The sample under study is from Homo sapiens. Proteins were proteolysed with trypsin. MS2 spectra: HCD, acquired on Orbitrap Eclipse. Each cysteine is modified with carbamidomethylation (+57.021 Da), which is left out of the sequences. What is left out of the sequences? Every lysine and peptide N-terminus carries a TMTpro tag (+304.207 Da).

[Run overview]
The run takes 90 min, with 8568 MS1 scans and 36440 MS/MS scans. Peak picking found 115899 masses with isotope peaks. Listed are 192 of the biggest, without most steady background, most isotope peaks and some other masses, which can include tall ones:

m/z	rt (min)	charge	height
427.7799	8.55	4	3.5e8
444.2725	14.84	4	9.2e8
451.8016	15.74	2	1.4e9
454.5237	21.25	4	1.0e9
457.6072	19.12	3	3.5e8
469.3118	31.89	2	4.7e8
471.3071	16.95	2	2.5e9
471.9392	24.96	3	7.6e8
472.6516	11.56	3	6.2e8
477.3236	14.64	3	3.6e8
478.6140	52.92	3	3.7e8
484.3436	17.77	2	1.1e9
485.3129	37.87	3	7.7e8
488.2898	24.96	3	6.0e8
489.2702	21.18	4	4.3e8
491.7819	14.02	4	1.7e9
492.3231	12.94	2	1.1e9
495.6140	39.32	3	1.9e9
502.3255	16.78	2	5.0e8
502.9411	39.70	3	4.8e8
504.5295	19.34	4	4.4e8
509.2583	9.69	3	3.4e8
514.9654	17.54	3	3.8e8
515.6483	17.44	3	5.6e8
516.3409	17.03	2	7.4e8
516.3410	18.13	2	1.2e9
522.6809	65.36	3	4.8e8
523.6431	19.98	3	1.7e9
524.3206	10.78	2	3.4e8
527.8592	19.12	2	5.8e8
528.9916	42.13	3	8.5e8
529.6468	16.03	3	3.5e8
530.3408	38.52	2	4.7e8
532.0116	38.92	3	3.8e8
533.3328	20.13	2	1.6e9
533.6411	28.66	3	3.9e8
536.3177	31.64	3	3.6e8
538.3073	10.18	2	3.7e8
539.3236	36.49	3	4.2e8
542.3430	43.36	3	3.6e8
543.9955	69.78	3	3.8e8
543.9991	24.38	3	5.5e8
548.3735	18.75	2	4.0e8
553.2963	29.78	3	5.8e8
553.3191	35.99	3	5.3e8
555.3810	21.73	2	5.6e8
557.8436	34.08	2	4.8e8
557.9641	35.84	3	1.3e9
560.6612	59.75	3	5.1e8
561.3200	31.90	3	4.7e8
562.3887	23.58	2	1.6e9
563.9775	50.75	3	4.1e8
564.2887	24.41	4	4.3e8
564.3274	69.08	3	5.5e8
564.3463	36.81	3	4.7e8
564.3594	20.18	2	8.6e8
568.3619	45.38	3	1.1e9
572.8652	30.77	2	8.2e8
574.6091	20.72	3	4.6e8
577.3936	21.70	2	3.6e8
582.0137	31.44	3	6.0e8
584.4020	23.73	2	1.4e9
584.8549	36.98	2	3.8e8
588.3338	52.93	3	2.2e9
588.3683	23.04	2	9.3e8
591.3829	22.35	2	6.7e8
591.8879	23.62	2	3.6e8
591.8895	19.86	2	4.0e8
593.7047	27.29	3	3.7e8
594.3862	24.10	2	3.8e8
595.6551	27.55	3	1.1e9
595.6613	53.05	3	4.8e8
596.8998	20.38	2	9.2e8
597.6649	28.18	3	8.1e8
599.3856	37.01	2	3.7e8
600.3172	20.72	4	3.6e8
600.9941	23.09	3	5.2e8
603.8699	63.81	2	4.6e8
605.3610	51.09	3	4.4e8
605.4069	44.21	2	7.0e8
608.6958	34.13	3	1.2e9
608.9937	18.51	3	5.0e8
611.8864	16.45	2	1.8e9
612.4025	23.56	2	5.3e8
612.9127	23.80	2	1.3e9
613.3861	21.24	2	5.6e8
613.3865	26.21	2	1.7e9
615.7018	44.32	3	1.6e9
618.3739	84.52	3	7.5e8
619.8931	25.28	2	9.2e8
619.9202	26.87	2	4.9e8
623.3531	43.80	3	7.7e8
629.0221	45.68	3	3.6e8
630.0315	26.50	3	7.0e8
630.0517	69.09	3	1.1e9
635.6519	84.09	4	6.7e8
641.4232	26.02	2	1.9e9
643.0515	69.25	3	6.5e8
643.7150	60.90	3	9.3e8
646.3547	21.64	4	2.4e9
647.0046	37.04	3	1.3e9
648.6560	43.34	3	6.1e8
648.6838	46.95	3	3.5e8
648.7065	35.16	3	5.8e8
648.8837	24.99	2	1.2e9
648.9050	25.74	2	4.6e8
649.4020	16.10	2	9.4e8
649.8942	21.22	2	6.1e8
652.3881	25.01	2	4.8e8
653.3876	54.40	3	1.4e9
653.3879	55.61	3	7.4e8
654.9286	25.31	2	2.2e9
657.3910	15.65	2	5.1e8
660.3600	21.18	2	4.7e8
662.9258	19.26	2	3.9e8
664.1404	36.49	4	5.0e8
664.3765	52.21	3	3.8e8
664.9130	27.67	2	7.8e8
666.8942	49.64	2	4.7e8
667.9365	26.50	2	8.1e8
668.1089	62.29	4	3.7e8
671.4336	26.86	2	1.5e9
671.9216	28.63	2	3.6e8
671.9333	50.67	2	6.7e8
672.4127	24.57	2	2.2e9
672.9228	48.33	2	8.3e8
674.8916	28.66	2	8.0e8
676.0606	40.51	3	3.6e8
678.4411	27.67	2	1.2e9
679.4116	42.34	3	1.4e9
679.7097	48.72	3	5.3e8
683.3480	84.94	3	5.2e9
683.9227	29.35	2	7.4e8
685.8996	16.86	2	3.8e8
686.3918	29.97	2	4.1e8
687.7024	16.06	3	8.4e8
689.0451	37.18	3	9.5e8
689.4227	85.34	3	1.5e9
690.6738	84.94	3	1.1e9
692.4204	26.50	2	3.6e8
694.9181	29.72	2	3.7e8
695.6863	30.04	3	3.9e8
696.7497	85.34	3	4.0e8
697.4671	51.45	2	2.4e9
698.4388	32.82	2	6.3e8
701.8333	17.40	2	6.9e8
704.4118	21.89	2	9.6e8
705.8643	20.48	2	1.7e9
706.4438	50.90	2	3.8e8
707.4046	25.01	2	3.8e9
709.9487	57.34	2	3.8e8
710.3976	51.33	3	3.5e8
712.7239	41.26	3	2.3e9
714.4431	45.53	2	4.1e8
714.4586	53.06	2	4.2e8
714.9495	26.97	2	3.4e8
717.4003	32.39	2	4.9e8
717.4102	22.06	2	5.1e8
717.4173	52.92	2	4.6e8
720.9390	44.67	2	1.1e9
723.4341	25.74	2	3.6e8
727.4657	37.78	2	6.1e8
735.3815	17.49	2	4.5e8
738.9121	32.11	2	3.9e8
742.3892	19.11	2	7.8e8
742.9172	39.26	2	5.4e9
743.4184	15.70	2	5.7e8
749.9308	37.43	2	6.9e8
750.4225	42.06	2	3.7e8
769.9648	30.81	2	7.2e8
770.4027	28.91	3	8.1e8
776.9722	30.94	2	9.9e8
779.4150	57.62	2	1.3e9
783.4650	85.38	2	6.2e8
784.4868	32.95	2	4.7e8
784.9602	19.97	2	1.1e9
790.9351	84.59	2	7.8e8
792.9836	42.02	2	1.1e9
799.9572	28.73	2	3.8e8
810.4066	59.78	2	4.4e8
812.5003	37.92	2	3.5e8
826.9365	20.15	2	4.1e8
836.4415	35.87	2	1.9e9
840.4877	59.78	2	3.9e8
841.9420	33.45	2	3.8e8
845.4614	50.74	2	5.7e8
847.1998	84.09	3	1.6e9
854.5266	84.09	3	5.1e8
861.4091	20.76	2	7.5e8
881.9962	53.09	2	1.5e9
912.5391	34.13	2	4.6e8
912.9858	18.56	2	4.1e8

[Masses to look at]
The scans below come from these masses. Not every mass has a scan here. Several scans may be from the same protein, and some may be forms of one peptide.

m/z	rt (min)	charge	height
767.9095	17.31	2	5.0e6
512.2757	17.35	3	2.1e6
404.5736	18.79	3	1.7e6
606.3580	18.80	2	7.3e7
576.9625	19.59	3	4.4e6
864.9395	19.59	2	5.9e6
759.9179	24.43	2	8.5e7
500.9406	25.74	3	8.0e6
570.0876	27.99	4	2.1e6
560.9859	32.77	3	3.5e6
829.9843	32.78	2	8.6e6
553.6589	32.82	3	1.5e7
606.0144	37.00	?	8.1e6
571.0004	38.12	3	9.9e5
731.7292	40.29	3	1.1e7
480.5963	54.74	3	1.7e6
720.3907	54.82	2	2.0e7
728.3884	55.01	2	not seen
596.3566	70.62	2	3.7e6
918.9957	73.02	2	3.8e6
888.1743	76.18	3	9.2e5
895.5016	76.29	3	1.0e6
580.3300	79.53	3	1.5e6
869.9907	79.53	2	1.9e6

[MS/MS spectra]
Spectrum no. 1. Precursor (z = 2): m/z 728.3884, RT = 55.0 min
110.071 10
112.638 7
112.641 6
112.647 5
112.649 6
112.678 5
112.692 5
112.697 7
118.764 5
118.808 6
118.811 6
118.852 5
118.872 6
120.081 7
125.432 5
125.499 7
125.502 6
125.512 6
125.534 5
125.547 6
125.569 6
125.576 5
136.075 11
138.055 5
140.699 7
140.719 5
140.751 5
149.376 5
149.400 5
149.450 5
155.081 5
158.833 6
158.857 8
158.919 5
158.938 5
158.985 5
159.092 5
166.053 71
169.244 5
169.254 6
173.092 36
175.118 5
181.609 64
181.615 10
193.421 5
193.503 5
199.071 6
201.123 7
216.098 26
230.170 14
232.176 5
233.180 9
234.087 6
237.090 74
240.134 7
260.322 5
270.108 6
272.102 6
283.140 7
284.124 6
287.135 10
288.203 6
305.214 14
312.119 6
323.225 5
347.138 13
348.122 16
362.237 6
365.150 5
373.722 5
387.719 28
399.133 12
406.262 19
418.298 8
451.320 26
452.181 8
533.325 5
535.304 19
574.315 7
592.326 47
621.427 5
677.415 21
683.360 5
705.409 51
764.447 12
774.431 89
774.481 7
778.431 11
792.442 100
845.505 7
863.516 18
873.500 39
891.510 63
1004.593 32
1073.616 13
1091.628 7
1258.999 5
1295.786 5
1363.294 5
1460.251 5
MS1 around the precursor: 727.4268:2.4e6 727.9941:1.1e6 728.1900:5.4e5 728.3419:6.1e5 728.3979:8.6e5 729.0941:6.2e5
Marked peaks: 166.053 [y1], 237.090 [y2], 365.150 [y3], 452.181 [y4], 406.262 [b1], 535.304 [b2], 592.326 [b3], 705.409 [b4], 792.442 [b5], 891.510 [b6], 1004.593 [b7], 1091.628 [b8], 173.092 [y2-CH4SO], 347.138 [y3-H2O], 348.122 [y3-NH3], 574.315 [b3-H2O], 774.431 [b5-H2O], 873.500 [b6-H2O], 1073.616 [b8-H2O], 677.415 [a4], 764.447 [a5], 863.516 [a6], 201.123 [LS internal], 216.098 [SQ internal], 287.135 [SQA internal], 305.214 [intact tag]
Possible sequences:
* TEGLSVLSQAM[+15.9949], probability 0.99

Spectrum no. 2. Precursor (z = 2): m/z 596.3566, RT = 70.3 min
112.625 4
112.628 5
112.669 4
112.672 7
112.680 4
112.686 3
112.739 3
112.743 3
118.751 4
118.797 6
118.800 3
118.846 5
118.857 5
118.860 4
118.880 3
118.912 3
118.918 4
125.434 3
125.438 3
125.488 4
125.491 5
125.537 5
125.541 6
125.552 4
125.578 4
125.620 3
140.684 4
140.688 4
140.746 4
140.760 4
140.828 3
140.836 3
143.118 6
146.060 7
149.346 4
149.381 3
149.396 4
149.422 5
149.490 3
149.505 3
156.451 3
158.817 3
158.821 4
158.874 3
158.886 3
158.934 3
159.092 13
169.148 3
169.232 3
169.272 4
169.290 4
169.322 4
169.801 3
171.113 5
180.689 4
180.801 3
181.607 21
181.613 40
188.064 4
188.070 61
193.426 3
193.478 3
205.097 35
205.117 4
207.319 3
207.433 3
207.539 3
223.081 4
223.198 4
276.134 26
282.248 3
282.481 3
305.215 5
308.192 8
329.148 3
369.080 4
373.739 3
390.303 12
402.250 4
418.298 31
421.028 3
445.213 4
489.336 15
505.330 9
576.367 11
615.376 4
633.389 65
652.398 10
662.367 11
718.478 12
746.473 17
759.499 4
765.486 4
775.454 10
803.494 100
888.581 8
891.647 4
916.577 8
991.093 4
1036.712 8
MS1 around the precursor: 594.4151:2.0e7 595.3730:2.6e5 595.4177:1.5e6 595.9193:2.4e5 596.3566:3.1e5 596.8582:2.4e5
Marked peaks: 205.097 [y1], 276.134 [y2], 418.298 [b1], 489.336 [b2], 576.367 [b3], 633.389 [b4], 746.473 [b5], 803.494 [b6], 916.577 [b7], 615.376 [b4-H2O], 390.303 [a1], 718.478 [a5], 888.581 [a7], 143.118 [GL-CO internal], 171.113 [GL internal], 159.092 [imm. W], 305.215 [intact tag]
Possible sequences:
* IASGLGLAW, probability 0.99

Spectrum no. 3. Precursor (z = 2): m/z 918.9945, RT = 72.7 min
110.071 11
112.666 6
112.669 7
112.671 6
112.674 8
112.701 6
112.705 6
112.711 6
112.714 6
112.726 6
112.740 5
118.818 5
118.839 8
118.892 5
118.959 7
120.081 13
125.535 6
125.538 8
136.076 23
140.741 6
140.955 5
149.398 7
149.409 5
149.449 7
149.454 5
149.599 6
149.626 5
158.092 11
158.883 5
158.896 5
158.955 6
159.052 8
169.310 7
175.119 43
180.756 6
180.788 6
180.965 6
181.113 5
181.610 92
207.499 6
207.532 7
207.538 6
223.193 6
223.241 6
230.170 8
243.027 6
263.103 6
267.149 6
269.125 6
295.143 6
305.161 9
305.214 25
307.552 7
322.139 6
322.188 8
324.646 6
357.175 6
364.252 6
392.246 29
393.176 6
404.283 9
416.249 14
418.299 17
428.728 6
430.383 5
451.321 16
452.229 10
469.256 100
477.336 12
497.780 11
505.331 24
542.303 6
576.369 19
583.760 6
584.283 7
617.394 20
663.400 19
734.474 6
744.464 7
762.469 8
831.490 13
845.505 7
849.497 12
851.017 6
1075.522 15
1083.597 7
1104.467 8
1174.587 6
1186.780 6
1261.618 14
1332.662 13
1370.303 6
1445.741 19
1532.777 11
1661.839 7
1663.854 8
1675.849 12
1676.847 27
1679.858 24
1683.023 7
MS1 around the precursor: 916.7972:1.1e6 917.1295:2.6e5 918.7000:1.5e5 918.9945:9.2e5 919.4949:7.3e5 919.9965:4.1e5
Marked peaks: 175.119 [y1], 322.188 [y2], 469.256 [y3], 584.283 [y4], 1075.522 [y9], 1174.587 [y10], 1261.618 [y11], 1332.662 [y12], 1445.741 [y13], 392.246 [b1], 505.331 [b2], 576.369 [b3], 663.400 [b4], 762.469 [b5], 849.497 [b6], 1083.597 [b8], 158.092 [y1-NH3], 305.161 [y2-NH3], 452.229 [y3-NH3], 744.464 [b5-H2O], 831.490 [b6-H2O], 364.252 [a1], 477.336 [a2], 734.474 [a5], 322.139 [SYA internal], 357.175 [AAVD internal], 393.176 [SYAA internal], 120.081 [imm. F], 136.076 [imm. Y], 305.214 [intact tag]
Possible sequences:
* SLASVSYAAVDFFR, probability 0.99

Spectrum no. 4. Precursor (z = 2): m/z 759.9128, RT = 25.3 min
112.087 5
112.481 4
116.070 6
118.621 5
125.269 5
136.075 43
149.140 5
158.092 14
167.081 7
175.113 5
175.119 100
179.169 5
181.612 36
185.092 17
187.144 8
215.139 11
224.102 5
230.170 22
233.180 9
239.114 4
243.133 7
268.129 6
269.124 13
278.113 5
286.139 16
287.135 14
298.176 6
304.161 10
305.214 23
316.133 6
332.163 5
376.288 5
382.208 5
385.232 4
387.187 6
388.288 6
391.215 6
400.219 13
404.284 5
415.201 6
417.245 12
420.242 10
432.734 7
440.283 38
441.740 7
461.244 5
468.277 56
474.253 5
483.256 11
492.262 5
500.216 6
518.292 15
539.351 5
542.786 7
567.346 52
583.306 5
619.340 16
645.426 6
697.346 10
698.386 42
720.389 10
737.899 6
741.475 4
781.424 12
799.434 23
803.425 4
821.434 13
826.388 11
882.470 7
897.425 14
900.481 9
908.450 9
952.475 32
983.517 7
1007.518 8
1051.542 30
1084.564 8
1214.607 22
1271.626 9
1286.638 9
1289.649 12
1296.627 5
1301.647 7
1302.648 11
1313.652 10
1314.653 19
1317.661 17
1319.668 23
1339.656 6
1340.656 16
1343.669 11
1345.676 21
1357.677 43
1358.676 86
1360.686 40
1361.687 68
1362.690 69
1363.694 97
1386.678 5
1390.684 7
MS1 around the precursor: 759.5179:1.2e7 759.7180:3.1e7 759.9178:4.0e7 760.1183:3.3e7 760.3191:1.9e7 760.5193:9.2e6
Marked peaks: 175.119 [y1], 304.161 [y2], 417.245 [y3], 518.292 [y4], 619.340 [y5], 720.389 [y6], 821.434 [y7], 952.475 [y8], 1051.542 [y9], 468.277 [b1], 567.346 [b2], 698.386 [b3], 799.434 [b4], 900.481 [b5], 158.092 [y1-NH3], 287.135 [y2-NH3], 400.219 [y3-NH3], 803.425 [y7-H2O], 781.424 [b4-H2O], 882.470 [b5-H2O], 983.517 [b6-H2O], 1084.564 [b7-H2O], 440.283 [a1], 539.351 [a2], 332.163 [VMT internal], 112.087 [imm. R-NH3], 136.075 [imm. Y], 305.214 [intact tag]
Possible sequences:
* YVMTTTTLER, probability 0.99

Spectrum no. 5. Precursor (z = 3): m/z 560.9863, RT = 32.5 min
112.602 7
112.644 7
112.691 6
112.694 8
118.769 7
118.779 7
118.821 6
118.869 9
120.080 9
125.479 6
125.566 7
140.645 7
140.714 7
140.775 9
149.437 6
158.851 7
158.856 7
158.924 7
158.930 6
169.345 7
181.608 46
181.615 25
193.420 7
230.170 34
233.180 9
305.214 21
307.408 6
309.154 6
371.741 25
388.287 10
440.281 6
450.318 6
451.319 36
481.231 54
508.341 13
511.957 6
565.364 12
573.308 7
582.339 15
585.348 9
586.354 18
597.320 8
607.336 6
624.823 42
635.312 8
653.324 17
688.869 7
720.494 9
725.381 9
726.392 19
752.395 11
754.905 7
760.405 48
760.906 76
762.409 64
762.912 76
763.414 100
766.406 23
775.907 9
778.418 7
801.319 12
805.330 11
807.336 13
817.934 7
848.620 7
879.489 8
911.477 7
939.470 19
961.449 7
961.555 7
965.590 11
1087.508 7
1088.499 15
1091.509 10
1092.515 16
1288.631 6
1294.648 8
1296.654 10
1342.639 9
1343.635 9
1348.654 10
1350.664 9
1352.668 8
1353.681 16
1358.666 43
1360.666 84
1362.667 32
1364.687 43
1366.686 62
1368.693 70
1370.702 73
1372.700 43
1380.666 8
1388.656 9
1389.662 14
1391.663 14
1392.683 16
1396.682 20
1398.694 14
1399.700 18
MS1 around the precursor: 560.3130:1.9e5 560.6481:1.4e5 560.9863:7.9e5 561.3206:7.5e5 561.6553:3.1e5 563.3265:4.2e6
Marked peaks: 451.319 [y1], 508.341 [y2], 720.494 [y4], 607.336 [y8++], 597.320 [b2], 725.381 [b3], 961.449 [b5], 440.281 [a1], 305.214 [intact tag]
Possible sequences:
* YEQVDLVGK and a sodium ion in place of a proton (+21.982 Da), position not fixed by the fragments, probability 0.40

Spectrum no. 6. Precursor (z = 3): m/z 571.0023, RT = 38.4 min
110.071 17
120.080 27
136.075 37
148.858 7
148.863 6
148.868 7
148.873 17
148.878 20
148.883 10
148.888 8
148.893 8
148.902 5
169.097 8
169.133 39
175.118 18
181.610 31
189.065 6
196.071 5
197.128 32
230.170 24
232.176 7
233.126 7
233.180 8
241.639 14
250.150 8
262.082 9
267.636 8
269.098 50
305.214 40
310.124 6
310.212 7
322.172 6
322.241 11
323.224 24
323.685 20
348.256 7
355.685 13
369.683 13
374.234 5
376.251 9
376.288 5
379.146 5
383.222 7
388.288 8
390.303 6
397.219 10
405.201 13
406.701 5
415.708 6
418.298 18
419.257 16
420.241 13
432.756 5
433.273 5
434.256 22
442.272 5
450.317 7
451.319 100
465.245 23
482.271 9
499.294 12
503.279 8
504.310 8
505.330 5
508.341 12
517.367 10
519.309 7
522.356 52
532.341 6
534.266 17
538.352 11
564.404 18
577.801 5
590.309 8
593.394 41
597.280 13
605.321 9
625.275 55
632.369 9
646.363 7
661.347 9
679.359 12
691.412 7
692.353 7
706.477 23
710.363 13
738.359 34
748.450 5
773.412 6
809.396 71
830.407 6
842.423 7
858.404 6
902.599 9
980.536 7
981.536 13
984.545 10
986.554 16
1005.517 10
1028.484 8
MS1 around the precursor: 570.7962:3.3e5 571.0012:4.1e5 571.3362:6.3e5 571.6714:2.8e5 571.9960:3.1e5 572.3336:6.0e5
Marked peaks: 451.319 [y1], 522.356 [y2], 593.394 [y3], 706.477 [y4], 902.599 [y6], 465.245 [b1], 625.275 [b2], 738.359 [b3], 809.396 [b4], 1005.517 [b6], 505.330 [y2-NH3], 597.280 [a2], 710.363 [a3], 310.212 [PVL internal], 305.214 [intact tag]
Possible sequences:
* CCIAPVLAAK, probability 0.99

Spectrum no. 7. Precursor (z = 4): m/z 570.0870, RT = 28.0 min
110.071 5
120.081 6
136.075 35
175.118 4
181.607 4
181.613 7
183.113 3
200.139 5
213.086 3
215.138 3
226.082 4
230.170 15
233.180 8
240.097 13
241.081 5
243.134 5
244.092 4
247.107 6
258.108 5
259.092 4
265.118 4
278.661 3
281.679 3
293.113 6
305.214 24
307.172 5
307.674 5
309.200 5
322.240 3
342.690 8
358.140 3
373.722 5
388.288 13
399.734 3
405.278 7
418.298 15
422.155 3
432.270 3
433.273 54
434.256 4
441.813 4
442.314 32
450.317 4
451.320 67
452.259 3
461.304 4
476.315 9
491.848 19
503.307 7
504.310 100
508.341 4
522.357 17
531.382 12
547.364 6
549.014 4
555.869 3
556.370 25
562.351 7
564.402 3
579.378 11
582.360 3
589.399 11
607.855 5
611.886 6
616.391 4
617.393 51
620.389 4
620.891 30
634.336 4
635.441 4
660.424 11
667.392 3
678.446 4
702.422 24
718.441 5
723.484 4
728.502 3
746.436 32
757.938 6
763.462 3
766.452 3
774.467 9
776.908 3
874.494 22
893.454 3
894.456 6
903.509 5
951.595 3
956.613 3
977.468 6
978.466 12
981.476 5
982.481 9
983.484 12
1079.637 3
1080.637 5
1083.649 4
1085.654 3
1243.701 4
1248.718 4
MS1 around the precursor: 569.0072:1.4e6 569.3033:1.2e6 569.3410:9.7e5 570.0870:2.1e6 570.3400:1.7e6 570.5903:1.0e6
Marked peaks: 451.320 [y1], 442.314 [y2++], 491.848 [y3++], 556.370 [y4++], 620.891 [y5++], 702.422 [y6++], 766.452 [y7++], 433.273 [b1], 504.310 [b2], 617.393 [b3], 746.436 [b4], 874.494 [b5], 547.364 [y4-H2O++], 611.886 [y5-H2O++], 757.938 [y7-NH3++], 405.278 [a1], 476.315 [a2], 589.399 [a3], 718.441 [a4], 215.138 [LE-CO internal], 240.097 [EQ-H2O internal], 241.081 [EE-H2O internal], 243.134 [LE internal], 258.108 [EQ internal], 259.092 [EE internal], 265.118 [YE-CO internal], 293.113 [YE internal], 422.155 [YEE internal], 136.075 [imm. Y], 305.214 [intact tag]
Possible sequences:
* QALEQYEEVKK, probability 0.99

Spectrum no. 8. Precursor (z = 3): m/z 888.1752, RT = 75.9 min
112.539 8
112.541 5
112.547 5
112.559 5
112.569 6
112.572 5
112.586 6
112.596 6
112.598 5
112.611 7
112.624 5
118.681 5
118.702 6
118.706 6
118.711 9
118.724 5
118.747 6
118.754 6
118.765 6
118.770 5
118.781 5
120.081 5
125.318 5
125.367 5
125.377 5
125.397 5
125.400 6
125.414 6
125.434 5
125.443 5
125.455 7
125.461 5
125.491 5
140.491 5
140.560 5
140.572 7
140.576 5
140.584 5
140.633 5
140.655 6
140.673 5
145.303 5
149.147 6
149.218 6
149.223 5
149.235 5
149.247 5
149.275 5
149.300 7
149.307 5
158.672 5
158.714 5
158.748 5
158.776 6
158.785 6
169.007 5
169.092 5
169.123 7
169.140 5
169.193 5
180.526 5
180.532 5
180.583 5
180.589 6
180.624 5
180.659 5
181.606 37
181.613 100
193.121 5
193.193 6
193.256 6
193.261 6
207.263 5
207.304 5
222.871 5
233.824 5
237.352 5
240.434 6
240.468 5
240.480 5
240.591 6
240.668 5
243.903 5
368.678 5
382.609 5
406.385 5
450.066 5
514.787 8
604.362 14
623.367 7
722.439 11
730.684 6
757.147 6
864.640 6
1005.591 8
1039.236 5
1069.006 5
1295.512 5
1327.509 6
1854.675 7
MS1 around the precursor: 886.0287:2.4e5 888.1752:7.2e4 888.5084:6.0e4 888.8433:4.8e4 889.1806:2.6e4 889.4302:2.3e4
Marked peaks: 623.367 [y3], 722.439 [y4], 1005.591 [y7], 604.362 [b3], 120.081 [imm. F]
Possible sequences:
* EGLPVNNIFQQISPVVGDK, probability 0.60

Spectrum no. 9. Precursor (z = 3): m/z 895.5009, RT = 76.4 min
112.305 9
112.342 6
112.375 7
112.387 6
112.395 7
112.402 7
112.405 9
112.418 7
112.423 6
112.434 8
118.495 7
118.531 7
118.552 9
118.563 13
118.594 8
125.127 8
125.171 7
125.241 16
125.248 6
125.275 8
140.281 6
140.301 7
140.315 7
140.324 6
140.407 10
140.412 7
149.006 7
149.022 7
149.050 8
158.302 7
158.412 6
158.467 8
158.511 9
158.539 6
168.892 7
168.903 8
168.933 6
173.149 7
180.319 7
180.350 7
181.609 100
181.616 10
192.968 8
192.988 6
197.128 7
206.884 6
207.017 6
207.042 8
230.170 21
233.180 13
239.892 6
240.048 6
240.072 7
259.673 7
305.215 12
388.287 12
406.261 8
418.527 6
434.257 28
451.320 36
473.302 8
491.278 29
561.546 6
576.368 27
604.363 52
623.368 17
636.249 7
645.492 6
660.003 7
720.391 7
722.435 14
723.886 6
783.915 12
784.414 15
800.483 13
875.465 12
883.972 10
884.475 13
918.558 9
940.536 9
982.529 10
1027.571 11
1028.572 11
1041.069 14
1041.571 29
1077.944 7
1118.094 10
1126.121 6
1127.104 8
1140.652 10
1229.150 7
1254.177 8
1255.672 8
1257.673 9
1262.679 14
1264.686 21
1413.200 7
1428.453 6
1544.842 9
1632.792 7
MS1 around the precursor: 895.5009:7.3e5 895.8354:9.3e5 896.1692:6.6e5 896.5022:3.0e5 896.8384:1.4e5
Marked peaks: none
Possible sequences: no confident match

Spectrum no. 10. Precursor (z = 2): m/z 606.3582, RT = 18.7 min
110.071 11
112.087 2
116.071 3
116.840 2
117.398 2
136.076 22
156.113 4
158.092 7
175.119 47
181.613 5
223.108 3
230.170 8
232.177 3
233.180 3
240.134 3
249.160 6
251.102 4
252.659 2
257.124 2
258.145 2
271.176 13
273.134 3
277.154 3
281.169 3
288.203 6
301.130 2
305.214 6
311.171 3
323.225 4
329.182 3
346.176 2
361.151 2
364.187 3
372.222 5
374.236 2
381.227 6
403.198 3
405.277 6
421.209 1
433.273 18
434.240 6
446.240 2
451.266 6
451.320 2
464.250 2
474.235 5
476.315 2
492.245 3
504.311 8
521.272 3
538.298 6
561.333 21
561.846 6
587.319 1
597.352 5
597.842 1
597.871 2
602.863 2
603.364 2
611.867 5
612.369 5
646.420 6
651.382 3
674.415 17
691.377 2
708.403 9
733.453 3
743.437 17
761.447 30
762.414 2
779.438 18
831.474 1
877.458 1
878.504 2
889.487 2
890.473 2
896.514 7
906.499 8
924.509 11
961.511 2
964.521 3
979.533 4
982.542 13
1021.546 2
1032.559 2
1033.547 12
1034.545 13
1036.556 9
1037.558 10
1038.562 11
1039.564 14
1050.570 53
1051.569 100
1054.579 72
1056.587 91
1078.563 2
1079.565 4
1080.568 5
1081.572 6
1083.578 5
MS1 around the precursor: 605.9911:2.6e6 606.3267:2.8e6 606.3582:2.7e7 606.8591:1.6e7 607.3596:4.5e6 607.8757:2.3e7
Marked peaks: 175.119 [y1], 288.203 [y2], 451.266 [y3], 538.298 [y4], 651.382 [y5], 708.403 [y6], 779.438 [y7], 433.273 [b1], 504.311 [b2], 561.333 [b3], 674.415 [b4], 761.447 [b5], 924.509 [b6], 158.092 [y1-NH3], 271.176 [y2-NH3], 434.240 [y3-NH3], 521.272 [y4-NH3], 691.377 [y6-NH3], 762.414 [y7-NH3], 743.437 [b5-H2O], 906.499 [b6-H2O], 405.277 [a1], 476.315 [a2], 646.420 [a4], 733.453 [a5], 896.514 [a6], 597.352 [p-H2O++], 597.842 [p-NH3++], 240.134 [GLS-H2O internal], 258.145 [GLS internal], 329.182 [AGLS internal], 346.176 [LSY-H2O internal], 364.187 [LSY internal], 421.209 [GLSY internal], 112.087 [imm. R-NH3], 136.076 [imm. Y], 305.214 [intact tag]
Possible sequences:
* QAGLSYIR, probability 0.99

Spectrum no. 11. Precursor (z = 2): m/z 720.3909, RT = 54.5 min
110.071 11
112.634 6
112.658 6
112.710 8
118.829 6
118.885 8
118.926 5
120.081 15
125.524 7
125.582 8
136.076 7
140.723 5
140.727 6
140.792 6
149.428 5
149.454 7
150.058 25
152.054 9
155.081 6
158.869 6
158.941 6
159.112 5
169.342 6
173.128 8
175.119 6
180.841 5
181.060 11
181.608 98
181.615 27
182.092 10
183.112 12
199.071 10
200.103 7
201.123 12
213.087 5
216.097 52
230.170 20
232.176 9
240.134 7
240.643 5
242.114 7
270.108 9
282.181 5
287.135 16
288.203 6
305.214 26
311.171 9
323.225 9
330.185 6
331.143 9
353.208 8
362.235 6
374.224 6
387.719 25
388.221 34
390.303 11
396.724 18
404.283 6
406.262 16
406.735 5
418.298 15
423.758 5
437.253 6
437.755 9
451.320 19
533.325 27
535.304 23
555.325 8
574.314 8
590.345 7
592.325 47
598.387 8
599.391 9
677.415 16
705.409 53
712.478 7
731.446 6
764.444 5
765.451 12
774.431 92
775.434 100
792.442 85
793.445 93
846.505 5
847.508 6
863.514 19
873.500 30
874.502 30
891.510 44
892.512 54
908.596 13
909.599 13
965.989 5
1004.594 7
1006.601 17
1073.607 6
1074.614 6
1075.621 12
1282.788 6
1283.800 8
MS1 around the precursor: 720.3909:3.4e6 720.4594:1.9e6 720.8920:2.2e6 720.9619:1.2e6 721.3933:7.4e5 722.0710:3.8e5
Compared with scan 1, this peptide measures about 16.00 Da lighter. Shared peaks include that scan's b1, b2, b3, b4, b5, b6 and b7. Moved by the same mass: that scan's y1 to 150.058.
Marked peaks: 150.058 [y1], 406.262 [b1], 535.304 [b2], 592.325 [b3], 705.409 [b4], 792.442 [b5], 891.510 [b6], 1004.594 [b7], 331.143 [y3-H2O], 574.314 [b3-H2O], 774.431 [b5-H2O], 873.500 [b6-H2O], 1073.607 [b8-H2O], 677.415 [a4], 764.444 [a5], 863.514 [a6], 287.135 [SQA internal], 305.214 [intact tag], 874.502 [b6-H2O 13C], 1074.614 [b8-H2O 13C]
Possible sequences:
* TEGLSVLSQAM, probability 0.99

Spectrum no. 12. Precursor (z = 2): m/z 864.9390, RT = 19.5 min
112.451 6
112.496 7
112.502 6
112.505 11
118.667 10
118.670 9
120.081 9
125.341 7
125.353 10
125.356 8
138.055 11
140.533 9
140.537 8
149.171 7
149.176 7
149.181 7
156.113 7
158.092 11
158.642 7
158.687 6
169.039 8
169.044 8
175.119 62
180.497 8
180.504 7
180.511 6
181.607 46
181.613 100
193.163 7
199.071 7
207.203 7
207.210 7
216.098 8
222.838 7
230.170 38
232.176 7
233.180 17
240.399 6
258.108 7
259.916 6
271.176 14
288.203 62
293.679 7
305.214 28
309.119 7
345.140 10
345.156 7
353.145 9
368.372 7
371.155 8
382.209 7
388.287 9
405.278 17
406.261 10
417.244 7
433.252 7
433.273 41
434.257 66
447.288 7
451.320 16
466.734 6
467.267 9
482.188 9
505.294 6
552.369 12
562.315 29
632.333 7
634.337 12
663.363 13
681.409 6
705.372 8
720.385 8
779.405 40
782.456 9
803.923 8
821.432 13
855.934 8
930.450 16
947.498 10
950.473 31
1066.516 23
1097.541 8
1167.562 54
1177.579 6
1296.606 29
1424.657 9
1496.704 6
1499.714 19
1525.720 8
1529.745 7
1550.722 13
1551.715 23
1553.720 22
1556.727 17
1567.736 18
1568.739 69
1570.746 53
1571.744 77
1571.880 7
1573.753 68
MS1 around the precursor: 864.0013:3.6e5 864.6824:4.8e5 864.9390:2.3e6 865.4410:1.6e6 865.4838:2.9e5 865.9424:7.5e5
Marked peaks: 175.119 [y1], 288.203 [y2], 417.244 [y3], 632.333 [y5], 779.405 [y6], 1066.516 [y9], 1167.562 [y10], 1296.606 [y11], 433.273 [b1], 562.315 [b2], 663.363 [b3], 720.385 [b4], 821.432 [b5], 950.473 [b6], 1097.541 [b7], 158.092 [y1-NH3], 271.176 [y2-NH3], 1424.657 [b10-NH3], 405.278 [a1], 855.934 [p-H2O++], 345.140 [SQE internal], 120.081 [imm. F], 305.214 [intact tag]
Possible sequences:
* QETGTEFSQELR, probability 0.99

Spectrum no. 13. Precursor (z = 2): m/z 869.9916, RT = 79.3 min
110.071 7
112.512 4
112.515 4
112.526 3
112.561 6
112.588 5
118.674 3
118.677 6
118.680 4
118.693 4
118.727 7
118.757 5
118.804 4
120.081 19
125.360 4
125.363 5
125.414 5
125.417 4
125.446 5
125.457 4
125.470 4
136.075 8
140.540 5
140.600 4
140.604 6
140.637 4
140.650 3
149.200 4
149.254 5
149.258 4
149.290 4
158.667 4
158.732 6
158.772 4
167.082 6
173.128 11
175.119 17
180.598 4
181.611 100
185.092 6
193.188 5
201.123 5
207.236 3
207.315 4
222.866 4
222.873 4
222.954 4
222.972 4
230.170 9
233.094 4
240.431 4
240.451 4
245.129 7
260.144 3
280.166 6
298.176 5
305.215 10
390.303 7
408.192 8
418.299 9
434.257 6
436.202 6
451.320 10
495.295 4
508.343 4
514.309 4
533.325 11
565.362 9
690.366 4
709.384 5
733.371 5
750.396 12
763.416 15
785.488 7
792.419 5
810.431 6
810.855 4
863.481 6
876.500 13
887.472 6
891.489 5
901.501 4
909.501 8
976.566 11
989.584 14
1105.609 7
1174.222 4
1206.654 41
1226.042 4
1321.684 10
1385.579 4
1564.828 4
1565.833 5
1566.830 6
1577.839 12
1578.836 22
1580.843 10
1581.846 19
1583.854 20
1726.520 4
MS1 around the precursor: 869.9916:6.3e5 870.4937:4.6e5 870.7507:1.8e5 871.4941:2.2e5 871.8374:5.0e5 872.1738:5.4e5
Marked peaks: 175.119 [y1], 750.396 [y6], 863.481 [y7], 976.566 [y8], 1105.609 [y9], 1206.654 [y10], 1321.684 [y11], 418.299 [b1], 533.325 [b2], 763.416 [b4], 876.500 [b5], 989.584 [b6], 436.202 [y3-NH3], 733.371 [y6-NH3], 390.303 [a1], 280.166 [LPS-H2O internal], 298.176 [LPS internal], 120.081 [imm. F], 305.215 [intact tag]
Possible sequences:
* IDTEILPSLFMR, probability 0.99

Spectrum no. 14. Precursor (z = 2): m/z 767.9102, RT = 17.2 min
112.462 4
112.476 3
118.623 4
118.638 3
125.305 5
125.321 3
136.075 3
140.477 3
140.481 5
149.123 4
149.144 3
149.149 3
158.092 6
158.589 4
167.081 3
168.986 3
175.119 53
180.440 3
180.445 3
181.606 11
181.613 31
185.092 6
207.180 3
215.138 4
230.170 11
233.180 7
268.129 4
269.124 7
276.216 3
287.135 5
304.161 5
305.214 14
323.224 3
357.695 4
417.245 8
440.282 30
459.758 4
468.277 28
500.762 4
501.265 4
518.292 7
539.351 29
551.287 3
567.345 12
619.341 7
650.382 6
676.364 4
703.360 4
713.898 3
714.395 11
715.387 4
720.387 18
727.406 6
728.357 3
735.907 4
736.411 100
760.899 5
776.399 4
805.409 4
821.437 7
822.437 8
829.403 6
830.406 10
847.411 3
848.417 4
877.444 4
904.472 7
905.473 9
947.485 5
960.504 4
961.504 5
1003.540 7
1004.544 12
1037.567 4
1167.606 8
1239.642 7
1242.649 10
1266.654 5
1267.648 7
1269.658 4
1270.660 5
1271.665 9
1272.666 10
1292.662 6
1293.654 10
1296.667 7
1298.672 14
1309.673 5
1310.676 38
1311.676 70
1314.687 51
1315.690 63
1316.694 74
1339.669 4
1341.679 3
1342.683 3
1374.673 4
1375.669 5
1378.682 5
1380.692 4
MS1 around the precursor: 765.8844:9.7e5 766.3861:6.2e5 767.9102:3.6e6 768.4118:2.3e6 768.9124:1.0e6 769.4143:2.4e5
Compared with scan 4, the neutral mass is about 15.99 Da heavier. The peaks in common include scan 4's b2, y1, y2, y3, y4, y5, y6 and y7.
Marked peaks: 175.119 [y1], 304.161 [y2], 417.245 [y3], 518.292 [y4], 619.341 [y5], 720.387 [y6], 821.437 [y7], 468.277 [b1], 567.345 [b2], 158.092 [y1-NH3], 287.135 [y2-NH3], 501.265 [y4-NH3], 703.360 [y6-NH3], 904.472 [y8-CH4SO], 1003.540 [y9-CH4SO], 650.382 [b3-CH4SO], 1342.683 [b9-H2O], 440.282 [a1], 539.351 [a2], 735.907 [p-CH4SO++], 136.075 [imm. Y], 305.214 [intact tag]
Possible sequences:
* YVM[+15.9949]TTTTLER, probability 0.99

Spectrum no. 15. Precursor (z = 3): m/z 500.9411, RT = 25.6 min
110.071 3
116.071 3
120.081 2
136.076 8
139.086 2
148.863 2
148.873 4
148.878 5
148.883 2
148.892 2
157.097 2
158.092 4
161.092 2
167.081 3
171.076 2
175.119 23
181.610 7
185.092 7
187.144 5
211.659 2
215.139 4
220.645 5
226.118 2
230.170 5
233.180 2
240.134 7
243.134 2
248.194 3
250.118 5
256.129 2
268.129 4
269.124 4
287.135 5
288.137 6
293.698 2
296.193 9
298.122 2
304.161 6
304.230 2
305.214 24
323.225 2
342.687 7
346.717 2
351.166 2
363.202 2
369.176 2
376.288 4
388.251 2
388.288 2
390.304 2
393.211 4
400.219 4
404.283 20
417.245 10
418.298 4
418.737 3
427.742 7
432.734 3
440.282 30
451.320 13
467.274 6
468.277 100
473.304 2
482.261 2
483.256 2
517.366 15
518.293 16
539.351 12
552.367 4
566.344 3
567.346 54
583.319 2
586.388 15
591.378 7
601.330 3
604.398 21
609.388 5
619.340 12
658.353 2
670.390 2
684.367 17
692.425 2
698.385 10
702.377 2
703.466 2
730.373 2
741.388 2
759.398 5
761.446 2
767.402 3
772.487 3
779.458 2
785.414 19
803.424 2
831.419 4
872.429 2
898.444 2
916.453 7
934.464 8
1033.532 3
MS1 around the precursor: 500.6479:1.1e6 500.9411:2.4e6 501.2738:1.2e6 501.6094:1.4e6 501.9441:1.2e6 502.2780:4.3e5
Against scan 4, this peptide measures about 18.01 Da lighter. Recurring here: that scan's b1, b2, b3, y1, y2, y3, y4 and y5. Shifted by that mass: scan 4's y6 to 702.377, y7 to 803.424, y8 to 934.464, y9 to 1033.532.
Marked peaks: 175.119 [y1], 304.161 [y2], 417.245 [y3], 518.293 [y4], 619.340 [y5], 702.377 [y6], 803.424 [y7], 934.464 [y8], 1033.532 [y9], 468.277 [b1], 567.346 [b2], 698.385 [b3], 158.092 [y1-NH3], 287.135 [y2-NH3], 400.219 [y3-NH3], 601.330 [y5-H2O], 684.367 [y6-H2O], 342.687 [y6-H2O++], 785.414 [y7-H2O], 393.211 [y7-H2O++], 916.453 [y8-H2O], 440.282 [a1], 539.351 [a2], 670.390 [a3], 157.097 [TT[-18.0106]-CO internal], 167.081 [TT[-18.0106]-H2O internal], 185.092 [TT[-18.0106] internal], 187.144 [TL-CO internal], 215.139 [TL internal], 243.134 [LE internal], 136.076 [imm. Y], 305.214 [intact tag]
Possible sequences:
* YVMTT[-18.0106]TTLER, probability 0.50
* YVMTTT[-18.0106]TLER, probability 0.20
* YVMT[-18.0106]TTTLER, probability 0.15

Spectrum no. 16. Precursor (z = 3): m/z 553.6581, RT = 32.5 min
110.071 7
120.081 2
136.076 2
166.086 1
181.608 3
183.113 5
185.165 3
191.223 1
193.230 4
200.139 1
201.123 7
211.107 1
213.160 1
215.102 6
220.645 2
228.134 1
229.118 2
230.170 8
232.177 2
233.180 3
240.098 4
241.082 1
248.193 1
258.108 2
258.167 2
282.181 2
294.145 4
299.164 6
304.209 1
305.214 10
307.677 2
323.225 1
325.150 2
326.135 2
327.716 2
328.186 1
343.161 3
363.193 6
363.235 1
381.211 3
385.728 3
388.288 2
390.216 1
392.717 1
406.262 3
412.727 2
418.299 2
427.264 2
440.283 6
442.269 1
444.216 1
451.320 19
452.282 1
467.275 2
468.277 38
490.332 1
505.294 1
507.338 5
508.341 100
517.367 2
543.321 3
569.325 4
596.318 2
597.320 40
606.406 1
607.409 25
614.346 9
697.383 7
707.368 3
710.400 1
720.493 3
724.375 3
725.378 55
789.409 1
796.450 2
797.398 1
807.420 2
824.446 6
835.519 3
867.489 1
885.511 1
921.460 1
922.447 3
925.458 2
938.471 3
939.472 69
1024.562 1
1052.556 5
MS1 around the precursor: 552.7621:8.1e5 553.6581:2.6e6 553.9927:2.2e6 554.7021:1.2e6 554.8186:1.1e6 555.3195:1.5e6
Marked peaks: 451.320 [y1], 508.341 [y2], 607.409 [y3], 304.209 [y3++], 720.493 [y4], 835.519 [y5], 468.277 [b1], 597.320 [b2], 725.378 [b3], 824.446 [b4], 939.472 [b5], 1052.556 [b6], 490.332 [y2-H2O], 707.368 [b3-H2O], 807.420 [b4-NH3], 921.460 [b5-H2O], 922.447 [b5-NH3], 440.283 [a1], 569.325 [a2], 697.383 [a3], 796.450 [a4], 1024.562 [a6], 185.165 [LV-CO internal], 200.139 [QV-CO internal], 201.123 [DL-CO internal], 213.160 [LV internal], 215.102 [VD internal], 228.134 [QV internal], 229.118 [DL internal], 240.098 [EQ-H2O internal], 258.108 [EQ internal], 328.186 [VDL internal], 343.161 [QVD internal], 136.076 [imm. Y], 305.214 [intact tag]
Possible sequences:
* YEQVDLVGK, probability 0.99

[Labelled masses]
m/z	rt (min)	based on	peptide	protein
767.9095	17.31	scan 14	YVM[+15.9949]TTTTLER	EIF2S1
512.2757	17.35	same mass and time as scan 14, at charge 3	YVM[+15.9949]TTTTLER	EIF2S1
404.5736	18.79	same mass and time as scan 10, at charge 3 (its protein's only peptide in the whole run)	QAGLSYIR	ATP5F1EP2 (or a close relative) (rests on one peptide)
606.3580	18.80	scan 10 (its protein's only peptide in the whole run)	QAGLSYIR	ATP5F1EP2 (or a close relative) (rests on one peptide)
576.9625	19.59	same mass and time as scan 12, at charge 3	QETGTEFSQELR	IQCB1
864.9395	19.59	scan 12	QETGTEFSQELR	IQCB1
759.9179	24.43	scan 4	YVMTTTTLER	EIF2S1
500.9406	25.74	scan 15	YVMTT[-18.0106]TTLER (site uncertain)	EIF2S1
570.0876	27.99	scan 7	QALEQYEEVKK	SWAP70
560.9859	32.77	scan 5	YEQVDLVGK with a sodium ion in place of a proton (+21.982 Da); the site is not settled (only a guess)	DDX50, if the peptide is right
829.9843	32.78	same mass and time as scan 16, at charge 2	YEQVDLVGK	DDX50
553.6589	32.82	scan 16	YEQVDLVGK	DDX50
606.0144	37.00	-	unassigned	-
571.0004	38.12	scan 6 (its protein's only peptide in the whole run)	CCIAPVLAAK	GATD3 (rests on one peptide)
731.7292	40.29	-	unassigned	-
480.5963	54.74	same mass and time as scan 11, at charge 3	TEGLSVLSQAM	EIF2S1
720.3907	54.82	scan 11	TEGLSVLSQAM	EIF2S1
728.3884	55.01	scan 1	TEGLSVLSQAM[+15.9949]	EIF2S1
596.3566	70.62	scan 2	IASGLGLAW	MGST3
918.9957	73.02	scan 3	SLASVSYAAVDFFR	DDX50
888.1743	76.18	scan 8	EGLPVNNIFQQISPVVGDK (uncertain)	MED16, if the peptide is right
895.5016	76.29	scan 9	unassigned	-
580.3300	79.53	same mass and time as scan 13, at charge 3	IDTEILPSLFMR	MED16
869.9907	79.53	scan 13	IDTEILPSLFMR	MED16

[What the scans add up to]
- Scans 1, 4, 11, 14 and 15: 2 peptides of Eukaryotic translation initiation factor 2 subunit 1 (EIF2S1, P05198). These scans cover residues 235-255 of its 315 residues.
- Scans 3 and 16: 2 peptides of ATP-dependent RNA helicase DDX50 (DDX50, Q9BQ39). These scans cover residues 345-353 and 533-546 of its 737 residues. Scan 5 may belong here too.